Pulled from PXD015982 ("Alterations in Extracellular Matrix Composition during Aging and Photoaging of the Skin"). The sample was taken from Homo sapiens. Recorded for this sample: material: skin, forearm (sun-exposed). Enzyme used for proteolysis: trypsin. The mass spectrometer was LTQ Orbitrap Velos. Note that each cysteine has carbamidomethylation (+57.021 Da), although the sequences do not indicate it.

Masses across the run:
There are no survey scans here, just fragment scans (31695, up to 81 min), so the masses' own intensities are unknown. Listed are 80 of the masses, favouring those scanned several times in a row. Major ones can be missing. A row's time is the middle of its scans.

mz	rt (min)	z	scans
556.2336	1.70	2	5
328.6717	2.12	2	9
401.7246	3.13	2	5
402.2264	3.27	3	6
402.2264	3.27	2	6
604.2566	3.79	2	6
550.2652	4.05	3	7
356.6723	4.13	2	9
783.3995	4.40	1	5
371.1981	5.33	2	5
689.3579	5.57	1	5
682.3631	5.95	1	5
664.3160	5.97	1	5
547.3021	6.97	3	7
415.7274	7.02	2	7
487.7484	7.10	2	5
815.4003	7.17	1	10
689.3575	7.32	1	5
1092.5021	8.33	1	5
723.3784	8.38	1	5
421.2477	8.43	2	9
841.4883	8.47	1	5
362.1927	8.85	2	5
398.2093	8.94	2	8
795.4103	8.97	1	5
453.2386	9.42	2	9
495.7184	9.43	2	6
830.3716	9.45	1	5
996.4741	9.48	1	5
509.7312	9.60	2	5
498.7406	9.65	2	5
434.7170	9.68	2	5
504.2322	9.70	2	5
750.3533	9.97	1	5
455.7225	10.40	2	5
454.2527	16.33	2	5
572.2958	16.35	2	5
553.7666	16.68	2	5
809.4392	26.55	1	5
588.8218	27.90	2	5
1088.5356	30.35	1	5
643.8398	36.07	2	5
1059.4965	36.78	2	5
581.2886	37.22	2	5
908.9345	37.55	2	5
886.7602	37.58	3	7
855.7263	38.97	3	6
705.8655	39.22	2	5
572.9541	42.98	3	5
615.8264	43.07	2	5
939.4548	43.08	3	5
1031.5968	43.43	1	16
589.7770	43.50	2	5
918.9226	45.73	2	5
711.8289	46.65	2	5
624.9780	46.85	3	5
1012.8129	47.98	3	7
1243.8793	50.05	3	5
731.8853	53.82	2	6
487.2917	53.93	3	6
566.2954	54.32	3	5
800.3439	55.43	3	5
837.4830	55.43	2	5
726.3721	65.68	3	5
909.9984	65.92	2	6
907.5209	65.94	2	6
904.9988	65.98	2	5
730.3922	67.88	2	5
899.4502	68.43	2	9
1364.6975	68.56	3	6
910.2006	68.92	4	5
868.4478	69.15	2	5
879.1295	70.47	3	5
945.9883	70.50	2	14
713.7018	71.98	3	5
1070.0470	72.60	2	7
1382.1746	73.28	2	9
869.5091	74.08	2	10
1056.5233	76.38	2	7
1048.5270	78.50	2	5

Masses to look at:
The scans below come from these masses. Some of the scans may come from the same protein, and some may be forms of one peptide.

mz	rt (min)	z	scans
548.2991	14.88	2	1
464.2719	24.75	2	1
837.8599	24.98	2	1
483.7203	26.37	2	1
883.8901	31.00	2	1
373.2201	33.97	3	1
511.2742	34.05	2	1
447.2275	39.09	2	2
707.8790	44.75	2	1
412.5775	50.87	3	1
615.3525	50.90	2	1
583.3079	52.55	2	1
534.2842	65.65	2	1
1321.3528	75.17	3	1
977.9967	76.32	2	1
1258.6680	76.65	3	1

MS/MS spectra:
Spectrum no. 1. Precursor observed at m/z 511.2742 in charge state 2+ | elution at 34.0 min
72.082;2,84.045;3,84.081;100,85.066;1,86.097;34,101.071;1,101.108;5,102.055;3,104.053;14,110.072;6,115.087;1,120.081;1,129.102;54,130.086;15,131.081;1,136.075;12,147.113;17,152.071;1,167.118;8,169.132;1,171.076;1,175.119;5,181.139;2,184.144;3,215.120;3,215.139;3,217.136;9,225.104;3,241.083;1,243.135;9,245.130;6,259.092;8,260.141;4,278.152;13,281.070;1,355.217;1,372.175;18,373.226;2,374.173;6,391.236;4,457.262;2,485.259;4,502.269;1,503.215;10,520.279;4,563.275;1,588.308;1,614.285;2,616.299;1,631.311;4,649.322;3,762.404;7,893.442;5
Peaks accounted for:
ion	m/z
y1	147.113
y2	278.152
y3	391.236
y4	520.279
y5	649.322
y6	762.404
y7	893.442
b2	260.141
b3	373.226
b4	502.269
b5	631.311
y1-H2O	129.102
y1-NH3	130.086
b3-H2O	355.217
b5-NH3	614.285
a1	101.108
int. LEE	372.175
int. MLE	374.173
int. LEEI	485.259
int. MLEE	503.215
imm. E-H2O	84.045
imm. K-NH3	84.081
imm. L/I	86.097
imm. E	102.055
imm. M	104.053
Top hit: KMLEEIMK
Conf.: 0.99
Alternatives: -
Source protein: Fibrinogen gamma chain (FGG, P02679)

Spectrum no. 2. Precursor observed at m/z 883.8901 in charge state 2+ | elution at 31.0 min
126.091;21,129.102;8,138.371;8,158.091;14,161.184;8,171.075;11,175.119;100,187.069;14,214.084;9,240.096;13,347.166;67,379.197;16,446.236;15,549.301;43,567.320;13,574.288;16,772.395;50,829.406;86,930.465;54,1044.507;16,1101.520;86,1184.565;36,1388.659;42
Peaks accounted for:
ion	m/z
y1	175.119
y3	347.166
y4	446.236
y6	574.288
y8	772.395
y9	829.406
y10	930.465
y11	1044.507
y12	1101.520
b2	187.069
y1-NH3	158.091
y13-CH4SO	1184.565
y15-CH4SO	1388.659
Top hit: GEQGFM[+15.9949]GNTGPTGAVGDR
Conf.: 0.99
Alternatives: -
Source protein: Collagen alpha-2(IV) chain (COL4A2, P08572)

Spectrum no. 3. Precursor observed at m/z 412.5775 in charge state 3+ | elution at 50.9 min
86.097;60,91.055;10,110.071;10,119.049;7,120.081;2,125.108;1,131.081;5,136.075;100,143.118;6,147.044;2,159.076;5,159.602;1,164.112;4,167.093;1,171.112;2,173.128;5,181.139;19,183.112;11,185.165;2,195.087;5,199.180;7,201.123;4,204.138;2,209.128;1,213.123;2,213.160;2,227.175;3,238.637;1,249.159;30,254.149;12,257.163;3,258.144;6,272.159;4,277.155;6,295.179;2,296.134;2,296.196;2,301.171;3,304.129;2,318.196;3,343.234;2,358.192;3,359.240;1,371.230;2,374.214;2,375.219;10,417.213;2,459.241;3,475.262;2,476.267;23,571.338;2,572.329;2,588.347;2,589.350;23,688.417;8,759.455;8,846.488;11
Peaks accounted for:
ion	m/z
y1	181.139
y2	318.196
y2++	159.602
y3	375.219
y4	476.267
y4++	238.637
y5	589.350
y5++	295.179
y6	688.417
y7	759.455
y8	846.488
b2	277.155
y1-NH3	164.112
y2-NH3	301.171
y3-NH3	358.192
y4-NH3	459.241
y5-H2O	571.338
y5-NH3	572.329
y7-H2O++	371.230
a2	249.159
int. SA-CO	131.081
int. AV-CO	143.118
int. SA	159.076
int. GH-CO	167.093
int. AV	171.112
int. LS-CO	173.128
int. LS-H2O	183.112
int. VL-CO	185.165
int. GH	195.087
int. LL-CO	199.180
int. LS	201.123
int. VL	213.160
int. LL	227.175
int. LSA-H2O	254.149
int. SAV	258.144
int. LSA	272.159
int. TGH	296.134
imm. L/I	86.097
imm. H	110.071
imm. Y	136.075
Top hit: YLLSAVLTGHR[+6.0201]
Conf.: 0.99
Alternatives: -
Source protein: EMILIN-1 (EMILIN1, Q9Y6C2)

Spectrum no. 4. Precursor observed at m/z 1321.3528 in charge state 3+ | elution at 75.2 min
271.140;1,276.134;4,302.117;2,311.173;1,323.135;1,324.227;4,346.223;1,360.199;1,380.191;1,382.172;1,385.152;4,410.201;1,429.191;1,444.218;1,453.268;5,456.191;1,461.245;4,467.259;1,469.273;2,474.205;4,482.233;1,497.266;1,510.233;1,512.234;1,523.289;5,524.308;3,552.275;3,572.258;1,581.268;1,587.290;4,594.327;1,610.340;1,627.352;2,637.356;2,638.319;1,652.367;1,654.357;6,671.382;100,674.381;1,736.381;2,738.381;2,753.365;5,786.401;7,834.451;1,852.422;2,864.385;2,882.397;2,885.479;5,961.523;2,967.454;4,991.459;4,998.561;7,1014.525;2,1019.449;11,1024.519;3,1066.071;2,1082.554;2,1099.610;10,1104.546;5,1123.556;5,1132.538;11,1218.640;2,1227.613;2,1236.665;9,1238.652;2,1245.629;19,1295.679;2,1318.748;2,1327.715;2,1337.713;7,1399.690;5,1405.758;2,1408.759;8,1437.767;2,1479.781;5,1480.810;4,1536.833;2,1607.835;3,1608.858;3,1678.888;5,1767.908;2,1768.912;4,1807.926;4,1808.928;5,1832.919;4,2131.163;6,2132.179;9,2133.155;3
Peaks accounted for:
ion	m/z
y3	360.199
y4	461.245
y6	671.382
y7	786.401
y8	885.479
y9	998.561
y10	1099.610
y11	1236.665
y12	1337.713
y13	1408.759
y14	1479.781
y15	1607.835
y16	1678.888
y17	1807.926
y20	2131.163
y20++	1066.071
b3	382.172
b4	510.233
b5	581.268
b7	753.365
b8	882.397
b9	1019.449
b10	1132.538
b11	1245.629
y4-NH3	444.218
y6-NH3	654.357
y11-H2O	1218.640
b8-H2O	864.385
b11-H2O	1227.613
b17-CH4SO	1767.908
a9	991.459
a10	1104.546
int. QAA	271.140
int. FQ	276.134
int. PM[+15.9949]G	302.117
int. LLP	324.227
int. EHL	380.191
int. PLLE	453.268
int. PLLEA	524.308
int. PLLEAQ	652.367
y17 isotope	1808.928
y20 isotope	2132.179
Top hit: SFFQAATEHLLPM[+15.9949]GTALPLLEAQAATHTLVDPITGQR
Conf.: 0.99
Alternatives: -
Source protein: Epiplakin (EPPK1, P58107)

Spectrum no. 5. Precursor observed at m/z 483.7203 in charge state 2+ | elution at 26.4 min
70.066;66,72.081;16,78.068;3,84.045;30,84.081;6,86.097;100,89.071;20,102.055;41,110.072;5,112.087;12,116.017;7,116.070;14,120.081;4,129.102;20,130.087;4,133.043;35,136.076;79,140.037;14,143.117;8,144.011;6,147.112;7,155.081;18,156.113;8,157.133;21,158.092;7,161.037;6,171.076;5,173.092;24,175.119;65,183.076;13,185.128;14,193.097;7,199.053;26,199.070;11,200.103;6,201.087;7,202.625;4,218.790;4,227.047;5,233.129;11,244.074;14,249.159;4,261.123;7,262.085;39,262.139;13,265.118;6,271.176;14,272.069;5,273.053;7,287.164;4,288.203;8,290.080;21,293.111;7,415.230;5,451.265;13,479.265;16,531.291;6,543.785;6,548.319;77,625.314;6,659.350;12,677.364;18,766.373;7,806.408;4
Peaks accounted for:
ion	m/z
y1	175.119
y2	288.203
y3	451.265
y4	548.319
y5	677.364
y6	806.408
b2	290.080
y1-NH3	158.092
y2-NH3	271.176
y4-NH3	531.291
y5-H2O	659.350
b2-H2O	272.069
a1	133.043
a2	262.085
int. PY-CO	233.129
int. PY	261.123
imm. P	70.066
imm. E-H2O	84.045
imm. L/I	86.097
imm. E	102.055
imm. R-NH3	112.087
imm. Y	136.076
Top hit: CEEPYLR
Conf.: 0.99
Alternatives: -
Source protein: Fibulin-5 (FBLN5, Q9UBX5)

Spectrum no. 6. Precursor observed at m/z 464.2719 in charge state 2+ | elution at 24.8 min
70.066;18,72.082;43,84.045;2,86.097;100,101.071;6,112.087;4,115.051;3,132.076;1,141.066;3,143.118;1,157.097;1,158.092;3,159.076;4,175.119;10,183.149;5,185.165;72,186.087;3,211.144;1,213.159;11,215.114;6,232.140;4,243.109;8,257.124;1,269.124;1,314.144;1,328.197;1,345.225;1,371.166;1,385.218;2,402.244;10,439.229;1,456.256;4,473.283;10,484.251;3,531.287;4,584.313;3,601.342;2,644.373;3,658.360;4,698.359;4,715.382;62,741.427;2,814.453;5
Peaks accounted for:
ion	m/z
y1	175.119
y2	232.140
y3	345.225
y4	402.244
y5	473.283
y6	601.342
y7	658.360
y8	715.382
y9	814.453
b2	213.159
y1-NH3	158.092
y2-NH3	215.114
y3-NH3	328.197
y4-NH3	385.218
y5-NH3	456.256
y6-NH3	584.313
y8-NH3	698.359
a2	185.165
int. GG	115.051
int. VG	157.097
int. GQ	186.087
int. GGQ	243.109
int. GQA	257.124
int. GGQA	314.144
imm. V	72.082
imm. Q-NH3	84.045
imm. L/I	86.097
imm. Q	101.071
imm. R-NH3	112.087
Top hit: LVGGQAGLGR
Conf.: 0.99
Alternatives: -
Source protein: EMILIN-1 (EMILIN1, Q9Y6C2)

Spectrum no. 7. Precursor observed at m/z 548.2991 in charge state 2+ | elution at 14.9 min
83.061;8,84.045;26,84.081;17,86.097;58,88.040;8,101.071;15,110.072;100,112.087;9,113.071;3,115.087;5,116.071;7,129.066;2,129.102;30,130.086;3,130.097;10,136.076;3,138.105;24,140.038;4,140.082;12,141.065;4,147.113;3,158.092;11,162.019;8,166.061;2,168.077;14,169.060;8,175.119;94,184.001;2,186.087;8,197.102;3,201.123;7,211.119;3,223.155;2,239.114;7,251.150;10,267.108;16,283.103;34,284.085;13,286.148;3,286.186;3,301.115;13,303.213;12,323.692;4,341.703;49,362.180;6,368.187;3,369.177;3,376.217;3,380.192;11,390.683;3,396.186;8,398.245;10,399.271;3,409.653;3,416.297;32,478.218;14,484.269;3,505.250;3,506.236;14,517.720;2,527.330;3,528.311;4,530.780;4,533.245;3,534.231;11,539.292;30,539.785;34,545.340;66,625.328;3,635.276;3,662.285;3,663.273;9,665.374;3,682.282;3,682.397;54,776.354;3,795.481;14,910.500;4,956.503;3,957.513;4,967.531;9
Peaks accounted for:
ion	m/z
y1	175.119
y2	303.213
y3	416.297
y4	545.340
y5	682.397
y5++	341.703
y6	795.481
y6++	398.245
y8	967.531
y8++	484.269
b2	186.087
b3	301.115
y2-NH3	286.186
y3-NH3	399.271
y4-H2O	527.330
y4-NH3	528.311
y5-NH3	665.374
b2-H2O	168.077
b2-NH3	169.060
b3-H2O	283.103
b3-NH3	284.085
b4-H2O	396.186
b5-H2O	533.245
b5-NH3	534.231
b6-H2O	662.285
b6-NH3	663.273
b7-NH3	776.354
a1	101.071
a2	158.092
precursor-H2O++	539.292
precursor-NH3++	539.785
int. IH-CO	223.155
int. HE-CO	239.114
int. IH	251.150
int. HE	267.108
int. IHE-H2O	362.180
int. IHE	380.192
imm. E-H2O	84.045
imm. K-NH3	84.081
imm. L/I	86.097
imm. D	88.040
imm. H	110.072
imm. R-NH3	112.087
Top hit: QGDIHELKR
Conf.: 0.99
Alternatives: -
Source protein: Keratin, type I cytoskeletal 23 (KRT23, Q9C075) (or a close relative)

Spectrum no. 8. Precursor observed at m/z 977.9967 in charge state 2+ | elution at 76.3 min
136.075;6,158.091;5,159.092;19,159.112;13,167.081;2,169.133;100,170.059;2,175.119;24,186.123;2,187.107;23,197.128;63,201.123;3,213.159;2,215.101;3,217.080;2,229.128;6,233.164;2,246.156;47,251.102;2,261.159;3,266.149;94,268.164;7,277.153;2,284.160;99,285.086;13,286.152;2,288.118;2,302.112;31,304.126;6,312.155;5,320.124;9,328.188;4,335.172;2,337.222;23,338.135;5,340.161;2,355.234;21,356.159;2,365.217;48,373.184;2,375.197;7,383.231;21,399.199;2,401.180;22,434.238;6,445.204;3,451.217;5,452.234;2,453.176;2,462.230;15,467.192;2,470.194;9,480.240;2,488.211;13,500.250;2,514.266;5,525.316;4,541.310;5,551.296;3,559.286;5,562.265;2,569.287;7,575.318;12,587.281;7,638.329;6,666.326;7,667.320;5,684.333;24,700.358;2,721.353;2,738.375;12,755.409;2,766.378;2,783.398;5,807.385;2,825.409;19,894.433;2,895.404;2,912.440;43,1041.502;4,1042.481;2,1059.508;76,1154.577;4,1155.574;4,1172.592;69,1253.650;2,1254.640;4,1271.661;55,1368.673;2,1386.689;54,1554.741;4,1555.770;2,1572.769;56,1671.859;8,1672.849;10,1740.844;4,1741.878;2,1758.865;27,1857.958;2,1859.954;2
Peaks accounted for:
ion	m/z
y1	175.119
y2	246.156
y3	375.197
y4	462.230
y5	575.318
y6	738.375
y7	825.409
y8	912.440
y9	1059.508
y10	1172.592
y11	1271.661
y12	1386.689
y13	1572.769
y15	1758.865
b2	197.128
b3	284.160
b4	383.231
b6	684.333
b7	783.398
y1-NH3	158.091
y2-NH3	229.128
y4-NH3	445.204
y6-NH3	721.353
y8-H2O	894.433
y9-H2O	1041.502
y9-NH3	1042.481
y10-H2O	1154.577
y10-NH3	1155.574
y11-H2O	1253.650
y11-NH3	1254.640
y12-H2O	1368.673
y15-H2O	1740.844
b3-H2O	266.149
b4-H2O	365.217
b5-H2O	551.296
b6-H2O	666.326
a2	169.133
a4	355.234
a7	755.409
int. VS-CO	159.112
int. VS	187.107
int. LS	201.123
int. VL	213.159
int. DV	215.101
int. SE	217.080
int. LF-CO	233.164
int. SY	251.102
int. LF	261.159
int. YL	277.153
int. VW	286.152
int. SEA	288.118
int. WD	302.112
int. SSY-H2O	320.124
int. DVL	328.188
int. SSY	338.135
int. SVW	373.184
int. VWD	401.180
int. SSYL	451.217
int. SVWD	488.211
int. VWDV	500.250
int. WDVL	514.266
imm. Y	136.075
imm. W	159.092
Top hit: PVSVWDVLFSSYLSEAR
Conf.: 0.99
Alternatives: -
Source protein: Epiplakin (EPPK1, P58107)

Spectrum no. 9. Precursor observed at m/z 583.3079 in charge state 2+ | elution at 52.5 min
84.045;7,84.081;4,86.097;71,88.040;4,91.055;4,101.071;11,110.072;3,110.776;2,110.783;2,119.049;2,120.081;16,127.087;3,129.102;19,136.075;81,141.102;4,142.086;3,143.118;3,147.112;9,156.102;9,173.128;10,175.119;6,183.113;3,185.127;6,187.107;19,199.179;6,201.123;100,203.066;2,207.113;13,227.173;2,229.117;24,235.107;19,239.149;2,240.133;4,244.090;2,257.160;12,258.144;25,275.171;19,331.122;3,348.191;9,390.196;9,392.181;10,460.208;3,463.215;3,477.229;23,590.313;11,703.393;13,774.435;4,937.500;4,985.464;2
Peaks accounted for:
ion	m/z
y1	147.112
y2	275.171
y3	390.196
y4	477.229
y5	590.313
y6	703.393
y7	774.435
y8	937.500
b2	229.117
b3	392.181
b4	463.215
y1-H2O	129.102
y2-H2O	257.160
y2-NH3	258.144
a1	88.040
a2	201.123
int. AL	185.127
int. LI-CO	199.179
int. SD	203.066
int. YA-CO	207.113
int. LI	227.173
int. YA	235.107
int. DQ	244.090
int. SDQ	331.122
int. IYA	348.191
imm. Q-NH3	84.045
imm. K-NH3	84.081
imm. L/I	86.097
imm. Q	101.071
imm. Y	136.075
Top hit: DIYALISDQK
Conf.: 0.99
Alternatives: -
Source protein: Epiplakin (EPPK1, P58107)

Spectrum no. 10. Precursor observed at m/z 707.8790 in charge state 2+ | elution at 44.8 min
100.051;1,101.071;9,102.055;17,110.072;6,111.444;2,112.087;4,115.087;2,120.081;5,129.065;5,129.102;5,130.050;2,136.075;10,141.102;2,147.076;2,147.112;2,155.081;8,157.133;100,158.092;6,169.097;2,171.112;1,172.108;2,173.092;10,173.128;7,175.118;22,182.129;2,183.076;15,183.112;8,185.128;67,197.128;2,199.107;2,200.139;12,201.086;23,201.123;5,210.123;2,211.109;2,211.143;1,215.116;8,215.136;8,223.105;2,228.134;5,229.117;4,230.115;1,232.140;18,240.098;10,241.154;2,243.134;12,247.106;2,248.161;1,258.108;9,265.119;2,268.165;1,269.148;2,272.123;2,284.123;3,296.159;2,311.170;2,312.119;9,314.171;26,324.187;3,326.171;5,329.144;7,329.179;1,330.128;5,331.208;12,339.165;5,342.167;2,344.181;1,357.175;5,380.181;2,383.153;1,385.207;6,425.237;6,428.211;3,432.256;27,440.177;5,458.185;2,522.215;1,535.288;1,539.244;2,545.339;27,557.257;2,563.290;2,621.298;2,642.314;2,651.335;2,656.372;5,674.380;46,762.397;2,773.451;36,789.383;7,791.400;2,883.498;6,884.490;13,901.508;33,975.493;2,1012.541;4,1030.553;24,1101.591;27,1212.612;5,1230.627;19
Peaks accounted for:
ion	m/z
y1	175.118
y2	232.140
y3	331.208
y4	432.256
y5	545.339
y6	674.380
y7	773.451
y8	901.508
y9	1030.553
y10	1101.591
y11	1230.627
b2	185.128
b3	314.171
b4	385.207
b6	642.314
y1-NH3	158.092
y2-NH3	215.116
y6-H2O	656.372
y6-NH3++	329.179
y8-H2O	883.498
y8-NH3	884.490
y9-H2O	1012.541
y11-H2O	1212.612
b3-H2O	296.159
a2	157.133
int. EA-CO	173.092
int. TV-CO	173.128
int. EA-H2O	183.076
int. TV-H2O	183.112
int. QV-CO	200.139
int. EA	201.086
int. TV	201.123
int. VE-H2O	211.109
int. QV	228.134
int. VE	229.117
int. EQ-CO	230.115
int. EQ-H2O	240.098
int. LE	243.134
int. EQ	258.108
int. EAE-H2O	312.119
int. EIT-H2O	326.171
int. AEQ	329.144
int. EAE	330.128
int. EQV-H2O	339.165
int. EIT	344.181
int. EQV	357.175
int. AEQV	428.211
int. EAEQ	458.185
imm. Q	101.071
imm. E	102.055
imm. R-NH3	112.087
Top hit: ALEAEQVEITVGR
Conf.: 0.99
Alternatives: -
Source protein: Epiplakin (EPPK1, P58107)

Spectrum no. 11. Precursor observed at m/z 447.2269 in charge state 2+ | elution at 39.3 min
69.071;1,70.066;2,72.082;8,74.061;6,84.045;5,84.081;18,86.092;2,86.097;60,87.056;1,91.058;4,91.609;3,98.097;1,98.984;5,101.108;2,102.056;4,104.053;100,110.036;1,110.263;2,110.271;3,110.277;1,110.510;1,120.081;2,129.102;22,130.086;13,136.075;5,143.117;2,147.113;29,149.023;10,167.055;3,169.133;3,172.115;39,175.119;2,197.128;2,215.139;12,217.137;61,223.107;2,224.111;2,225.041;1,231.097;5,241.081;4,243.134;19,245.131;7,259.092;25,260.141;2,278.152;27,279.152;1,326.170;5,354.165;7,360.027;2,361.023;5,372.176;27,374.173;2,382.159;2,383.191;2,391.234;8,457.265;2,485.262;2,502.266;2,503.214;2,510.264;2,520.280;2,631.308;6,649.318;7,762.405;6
Relative to scan 1, this peptide measures about 128.09 Da lighter. Shared peaks include scan 1's y1, y2, y3, y4, y5 and y6. Shifted by that mass: scan 1's b3 to 245.131 (b2 here), b4 to 374.173 (b3 here), b5 to 503.214 (b4 here).
Peaks accounted for:
ion	m/z
y1	147.113
y2	278.152
y3	391.234
y4	520.280
y5	649.318
y6	762.405
b2	245.131
b3	374.173
b4	503.214
y1-H2O	129.102
y1-NH3	130.086
y2-H2O	260.141
y4-H2O	502.266
y5-H2O	631.308
a2	217.137
int. LE-CO	215.139
int. EE-CO	231.097
int. EE-H2O	241.081
int. LE	243.134
int. EE	259.092
int. LEE-H2O	354.165
int. LEE	372.176
int. LEEI	485.262
imm. E-H2O	84.045
imm. K-NH3	84.081
imm. L/I	86.097
imm. K	101.108
imm. E	102.056
imm. M	104.053
Top hit: MLEEIMK
Conf.: 0.99
Alternatives: -
Source protein: Fibrinogen gamma chain (FGG, P02679)

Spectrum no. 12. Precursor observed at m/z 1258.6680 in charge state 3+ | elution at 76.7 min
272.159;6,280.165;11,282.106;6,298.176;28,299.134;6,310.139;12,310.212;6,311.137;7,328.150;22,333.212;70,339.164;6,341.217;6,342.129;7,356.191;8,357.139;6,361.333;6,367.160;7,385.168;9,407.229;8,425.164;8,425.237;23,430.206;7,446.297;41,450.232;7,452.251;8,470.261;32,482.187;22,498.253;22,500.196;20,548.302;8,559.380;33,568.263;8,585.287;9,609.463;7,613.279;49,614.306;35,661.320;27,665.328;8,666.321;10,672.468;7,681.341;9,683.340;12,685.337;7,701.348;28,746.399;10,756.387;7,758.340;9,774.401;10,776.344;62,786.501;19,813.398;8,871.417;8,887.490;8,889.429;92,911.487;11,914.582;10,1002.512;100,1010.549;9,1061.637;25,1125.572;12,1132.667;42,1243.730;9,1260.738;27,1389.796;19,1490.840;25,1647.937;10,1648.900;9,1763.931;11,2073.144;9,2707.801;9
Peaks accounted for:
ion	m/z
y3	333.212
y4	446.297
y5	559.380
y6	672.468
y7	786.501
y8	914.582
y9	1061.637
y10	1132.667
y11	1260.738
b3	342.129
b5	500.196
b6	613.279
b7	776.344
b8	889.429
b9	1002.512
y28-H2O++	1490.840
b4-H2O	425.164
b5-H2O	482.187
b7-H2O	758.340
b8-H2O	871.417
a6	585.287
int. TGL	272.159
int. PLS-H2O	280.165
int. PLS	298.176
int. PET-H2O	310.139
int. PLV	310.212
int. PET	328.150
int. NLL	341.217
int. QNL	356.191
int. PETG	385.168
int. PLVD	425.237
int. PETGL	498.253
int. PETGLY	661.320
Top hit: DPETGLYLLPLSSTQSPLVDSATQQAFQNLLLSVK
Conf.: 0.90
Alternatives: -
Source protein: Epiplakin (EPPK1, P58107)

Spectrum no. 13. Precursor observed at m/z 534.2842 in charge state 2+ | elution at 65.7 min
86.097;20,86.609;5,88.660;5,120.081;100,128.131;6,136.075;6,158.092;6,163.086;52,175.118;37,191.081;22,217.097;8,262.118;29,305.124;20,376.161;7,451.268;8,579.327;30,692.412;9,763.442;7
Peaks accounted for:
ion	m/z
y1	175.118
y3	451.268
y4	579.327
y5	692.412
y6	763.442
b1	191.081
b2	305.124
b3	376.161
y1-NH3	158.092
a1	163.086
imm. L/I	86.097
imm. F	120.081
imm. Y	136.075
Top hit: [+43.0058]-FNALQYLR
Conf.: 0.90
Alternatives: -
Source protein: Lumican (LUM, P51884)

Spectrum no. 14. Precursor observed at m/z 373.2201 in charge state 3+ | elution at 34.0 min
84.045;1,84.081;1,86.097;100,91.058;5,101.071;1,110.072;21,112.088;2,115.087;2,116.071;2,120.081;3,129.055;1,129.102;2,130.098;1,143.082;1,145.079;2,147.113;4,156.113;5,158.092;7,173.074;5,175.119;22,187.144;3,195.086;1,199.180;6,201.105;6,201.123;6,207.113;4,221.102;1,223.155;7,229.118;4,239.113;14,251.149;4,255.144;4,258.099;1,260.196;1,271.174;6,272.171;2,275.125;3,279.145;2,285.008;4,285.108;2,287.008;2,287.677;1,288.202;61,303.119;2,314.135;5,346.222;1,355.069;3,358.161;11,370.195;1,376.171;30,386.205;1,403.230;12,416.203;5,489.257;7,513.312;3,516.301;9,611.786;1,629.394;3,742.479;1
Peaks accounted for:
ion	m/z
y1	175.119
y2	288.202
y3	403.230
y5	629.394
y6	742.479
b2	239.113
b3	376.171
b4	489.257
y1-NH3	158.092
y2-NH3	271.174
y3-NH3	386.205
b2-H2O	221.102
b3-H2O	358.161
int. ID-CO	201.123
int. HI-CO	223.155
int. ID	229.118
int. HI	251.149
int. HH	275.125
imm. L/I	86.097
imm. H	110.072
imm. R-NH3	112.088
Top hit: THHILIDLR
Conf.: 0.99
Alternatives: -
Source protein: Tumor-associated calcium signal transducer 2 (TACSTD2, P09758)

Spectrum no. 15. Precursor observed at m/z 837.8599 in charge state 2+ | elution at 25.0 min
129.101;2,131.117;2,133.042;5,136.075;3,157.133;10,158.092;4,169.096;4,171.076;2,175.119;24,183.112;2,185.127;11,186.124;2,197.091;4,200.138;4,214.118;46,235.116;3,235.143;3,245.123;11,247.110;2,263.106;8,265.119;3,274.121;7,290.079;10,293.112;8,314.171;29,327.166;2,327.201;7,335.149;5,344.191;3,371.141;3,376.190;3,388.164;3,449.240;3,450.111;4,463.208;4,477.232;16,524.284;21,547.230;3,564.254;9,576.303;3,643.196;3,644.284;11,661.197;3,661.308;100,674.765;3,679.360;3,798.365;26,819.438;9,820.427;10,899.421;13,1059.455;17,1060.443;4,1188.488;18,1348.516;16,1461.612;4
Peaks accounted for:
ion	m/z
y1	175.119
y2	335.149
y3	463.208
y4	564.254
y5	661.308
y6	798.365
y7	899.421
y8	1059.455
y9	1188.488
y10	1348.516
y10++	674.765
y11	1461.612
b2	214.118
b3	327.201
y1-NH3	158.092
y4-NH3	547.230
y5-NH3	644.284
b2-NH3	197.091
a2	186.124
int. LC	274.121
int. CE	290.079
int. PTQ	327.166
int. NLC	388.164
int. CEC	450.111
imm. C(cam)	133.042
Top hit: VNLCECTHPTQCR
Conf.: 0.99
Alternatives: -
Source protein: Desmocollin-3 (DSC3, Q14574)

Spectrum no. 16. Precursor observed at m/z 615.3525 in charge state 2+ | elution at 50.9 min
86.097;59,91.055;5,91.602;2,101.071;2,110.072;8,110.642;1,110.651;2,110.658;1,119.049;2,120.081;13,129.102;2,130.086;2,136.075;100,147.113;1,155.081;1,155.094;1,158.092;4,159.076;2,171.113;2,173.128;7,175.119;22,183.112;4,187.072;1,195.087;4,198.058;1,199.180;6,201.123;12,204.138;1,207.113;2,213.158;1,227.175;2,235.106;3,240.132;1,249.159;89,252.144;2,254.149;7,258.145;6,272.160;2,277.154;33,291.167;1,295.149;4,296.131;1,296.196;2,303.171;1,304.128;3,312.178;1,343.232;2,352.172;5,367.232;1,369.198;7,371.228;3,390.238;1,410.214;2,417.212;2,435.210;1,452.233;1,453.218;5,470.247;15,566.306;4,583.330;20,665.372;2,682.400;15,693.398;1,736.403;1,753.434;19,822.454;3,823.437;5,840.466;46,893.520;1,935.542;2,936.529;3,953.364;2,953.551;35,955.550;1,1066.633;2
Compared with scan 3, this peptide measures about 6.02 Da lighter. Recurring here: scan 3's b2. Moved by the same mass: scan 3's y1 to 175.119, y2 to 312.178, y3 to 369.198, y4 to 470.247, y5 to 583.330.
Peaks accounted for:
ion	m/z
y1	175.119
y2	312.178
y3	369.198
y4	470.247
y5	583.330
y6	682.400
y7	753.434
y8	840.466
y9	953.551
y10	1066.633
b2	277.154
b3	390.238
y1-NH3	158.092
y2-NH3	295.149
y3-NH3	352.172
y4-H2O	452.233
y4-NH3	453.218
y5-NH3	566.306
y6-NH3	665.372
y7-NH3	736.403
y8-H2O	822.454
y8-NH3	823.437
y9-H2O	935.542
y9-NH3	936.529
a2	249.159
int. SA	159.076
int. AV	171.113
int. LS-CO	173.128
int. LS-H2O	183.112
int. GH	195.087
int. LL-CO	199.180
int. LS	201.123
int. VL	213.158
int. LL	227.175
int. SAV-H2O	240.132
int. LSA-H2O	254.149
int. SAV	258.145
int. LSA	272.160
int. LSAV	371.228
imm. L/I	86.097
imm. H	110.072
imm. Y	136.075
Top hit: YLLSAVLTGHR
Conf.: 0.99
Alternatives: -
Source protein: EMILIN-1 (EMILIN1, Q9Y6C2)

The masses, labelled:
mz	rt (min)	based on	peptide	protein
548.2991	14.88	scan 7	QGDIHELKR	KRT23 (or a close relative)
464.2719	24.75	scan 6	LVGGQAGLGR	EMILIN1
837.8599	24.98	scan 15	VNLCECTHPTQCR	DSC3
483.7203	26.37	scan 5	CEEPYLR	FBLN5
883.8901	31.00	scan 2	GEQGFM[+15.9949]GNTGPTGAVGDR	COL4A2
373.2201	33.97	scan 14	THHILIDLR	TACSTD2
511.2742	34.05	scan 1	KMLEEIMK	FGG
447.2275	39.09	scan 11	MLEEIMK	FGG
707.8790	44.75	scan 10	ALEAEQVEITVGR	EPPK1
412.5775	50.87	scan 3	YLLSAVLTGHR[+6.0201]	EMILIN1
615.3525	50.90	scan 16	YLLSAVLTGHR	EMILIN1
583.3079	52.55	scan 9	DIYALISDQK	EPPK1
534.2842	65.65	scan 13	[+43.0058]-FNALQYLR	LUM
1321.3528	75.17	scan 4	SFFQAATEHLLPM[+15.9949]GTALPLLEAQAATHTLVDPITGQR	EPPK1
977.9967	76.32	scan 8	PVSVWDVLFSSYLSEAR	EPPK1
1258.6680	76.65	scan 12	DPETGLYLLPLSSTQSPLVDSATQQAFQNLLLSVK	EPPK1

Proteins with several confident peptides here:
- Scans 1 and 11: 2 peptides of Fibrinogen gamma chain (FGG, P02679). These scans cover residues 114-121 of its 453 residues.
- Scans 3, 6 and 16: 2 peptides of EMILIN-1 (EMILIN1, Q9Y6C2). These scans cover residues 779-788 and 915-925 of its 1016 residues.
- Scans 4, 8, 9, 10 and 12: 5 peptides of Epiplakin (EPPK1, P58107). These scans cover residues 300-336, 788-822, 2039-2048, 2102-2114 and 2656-2672 of its 5088 residues.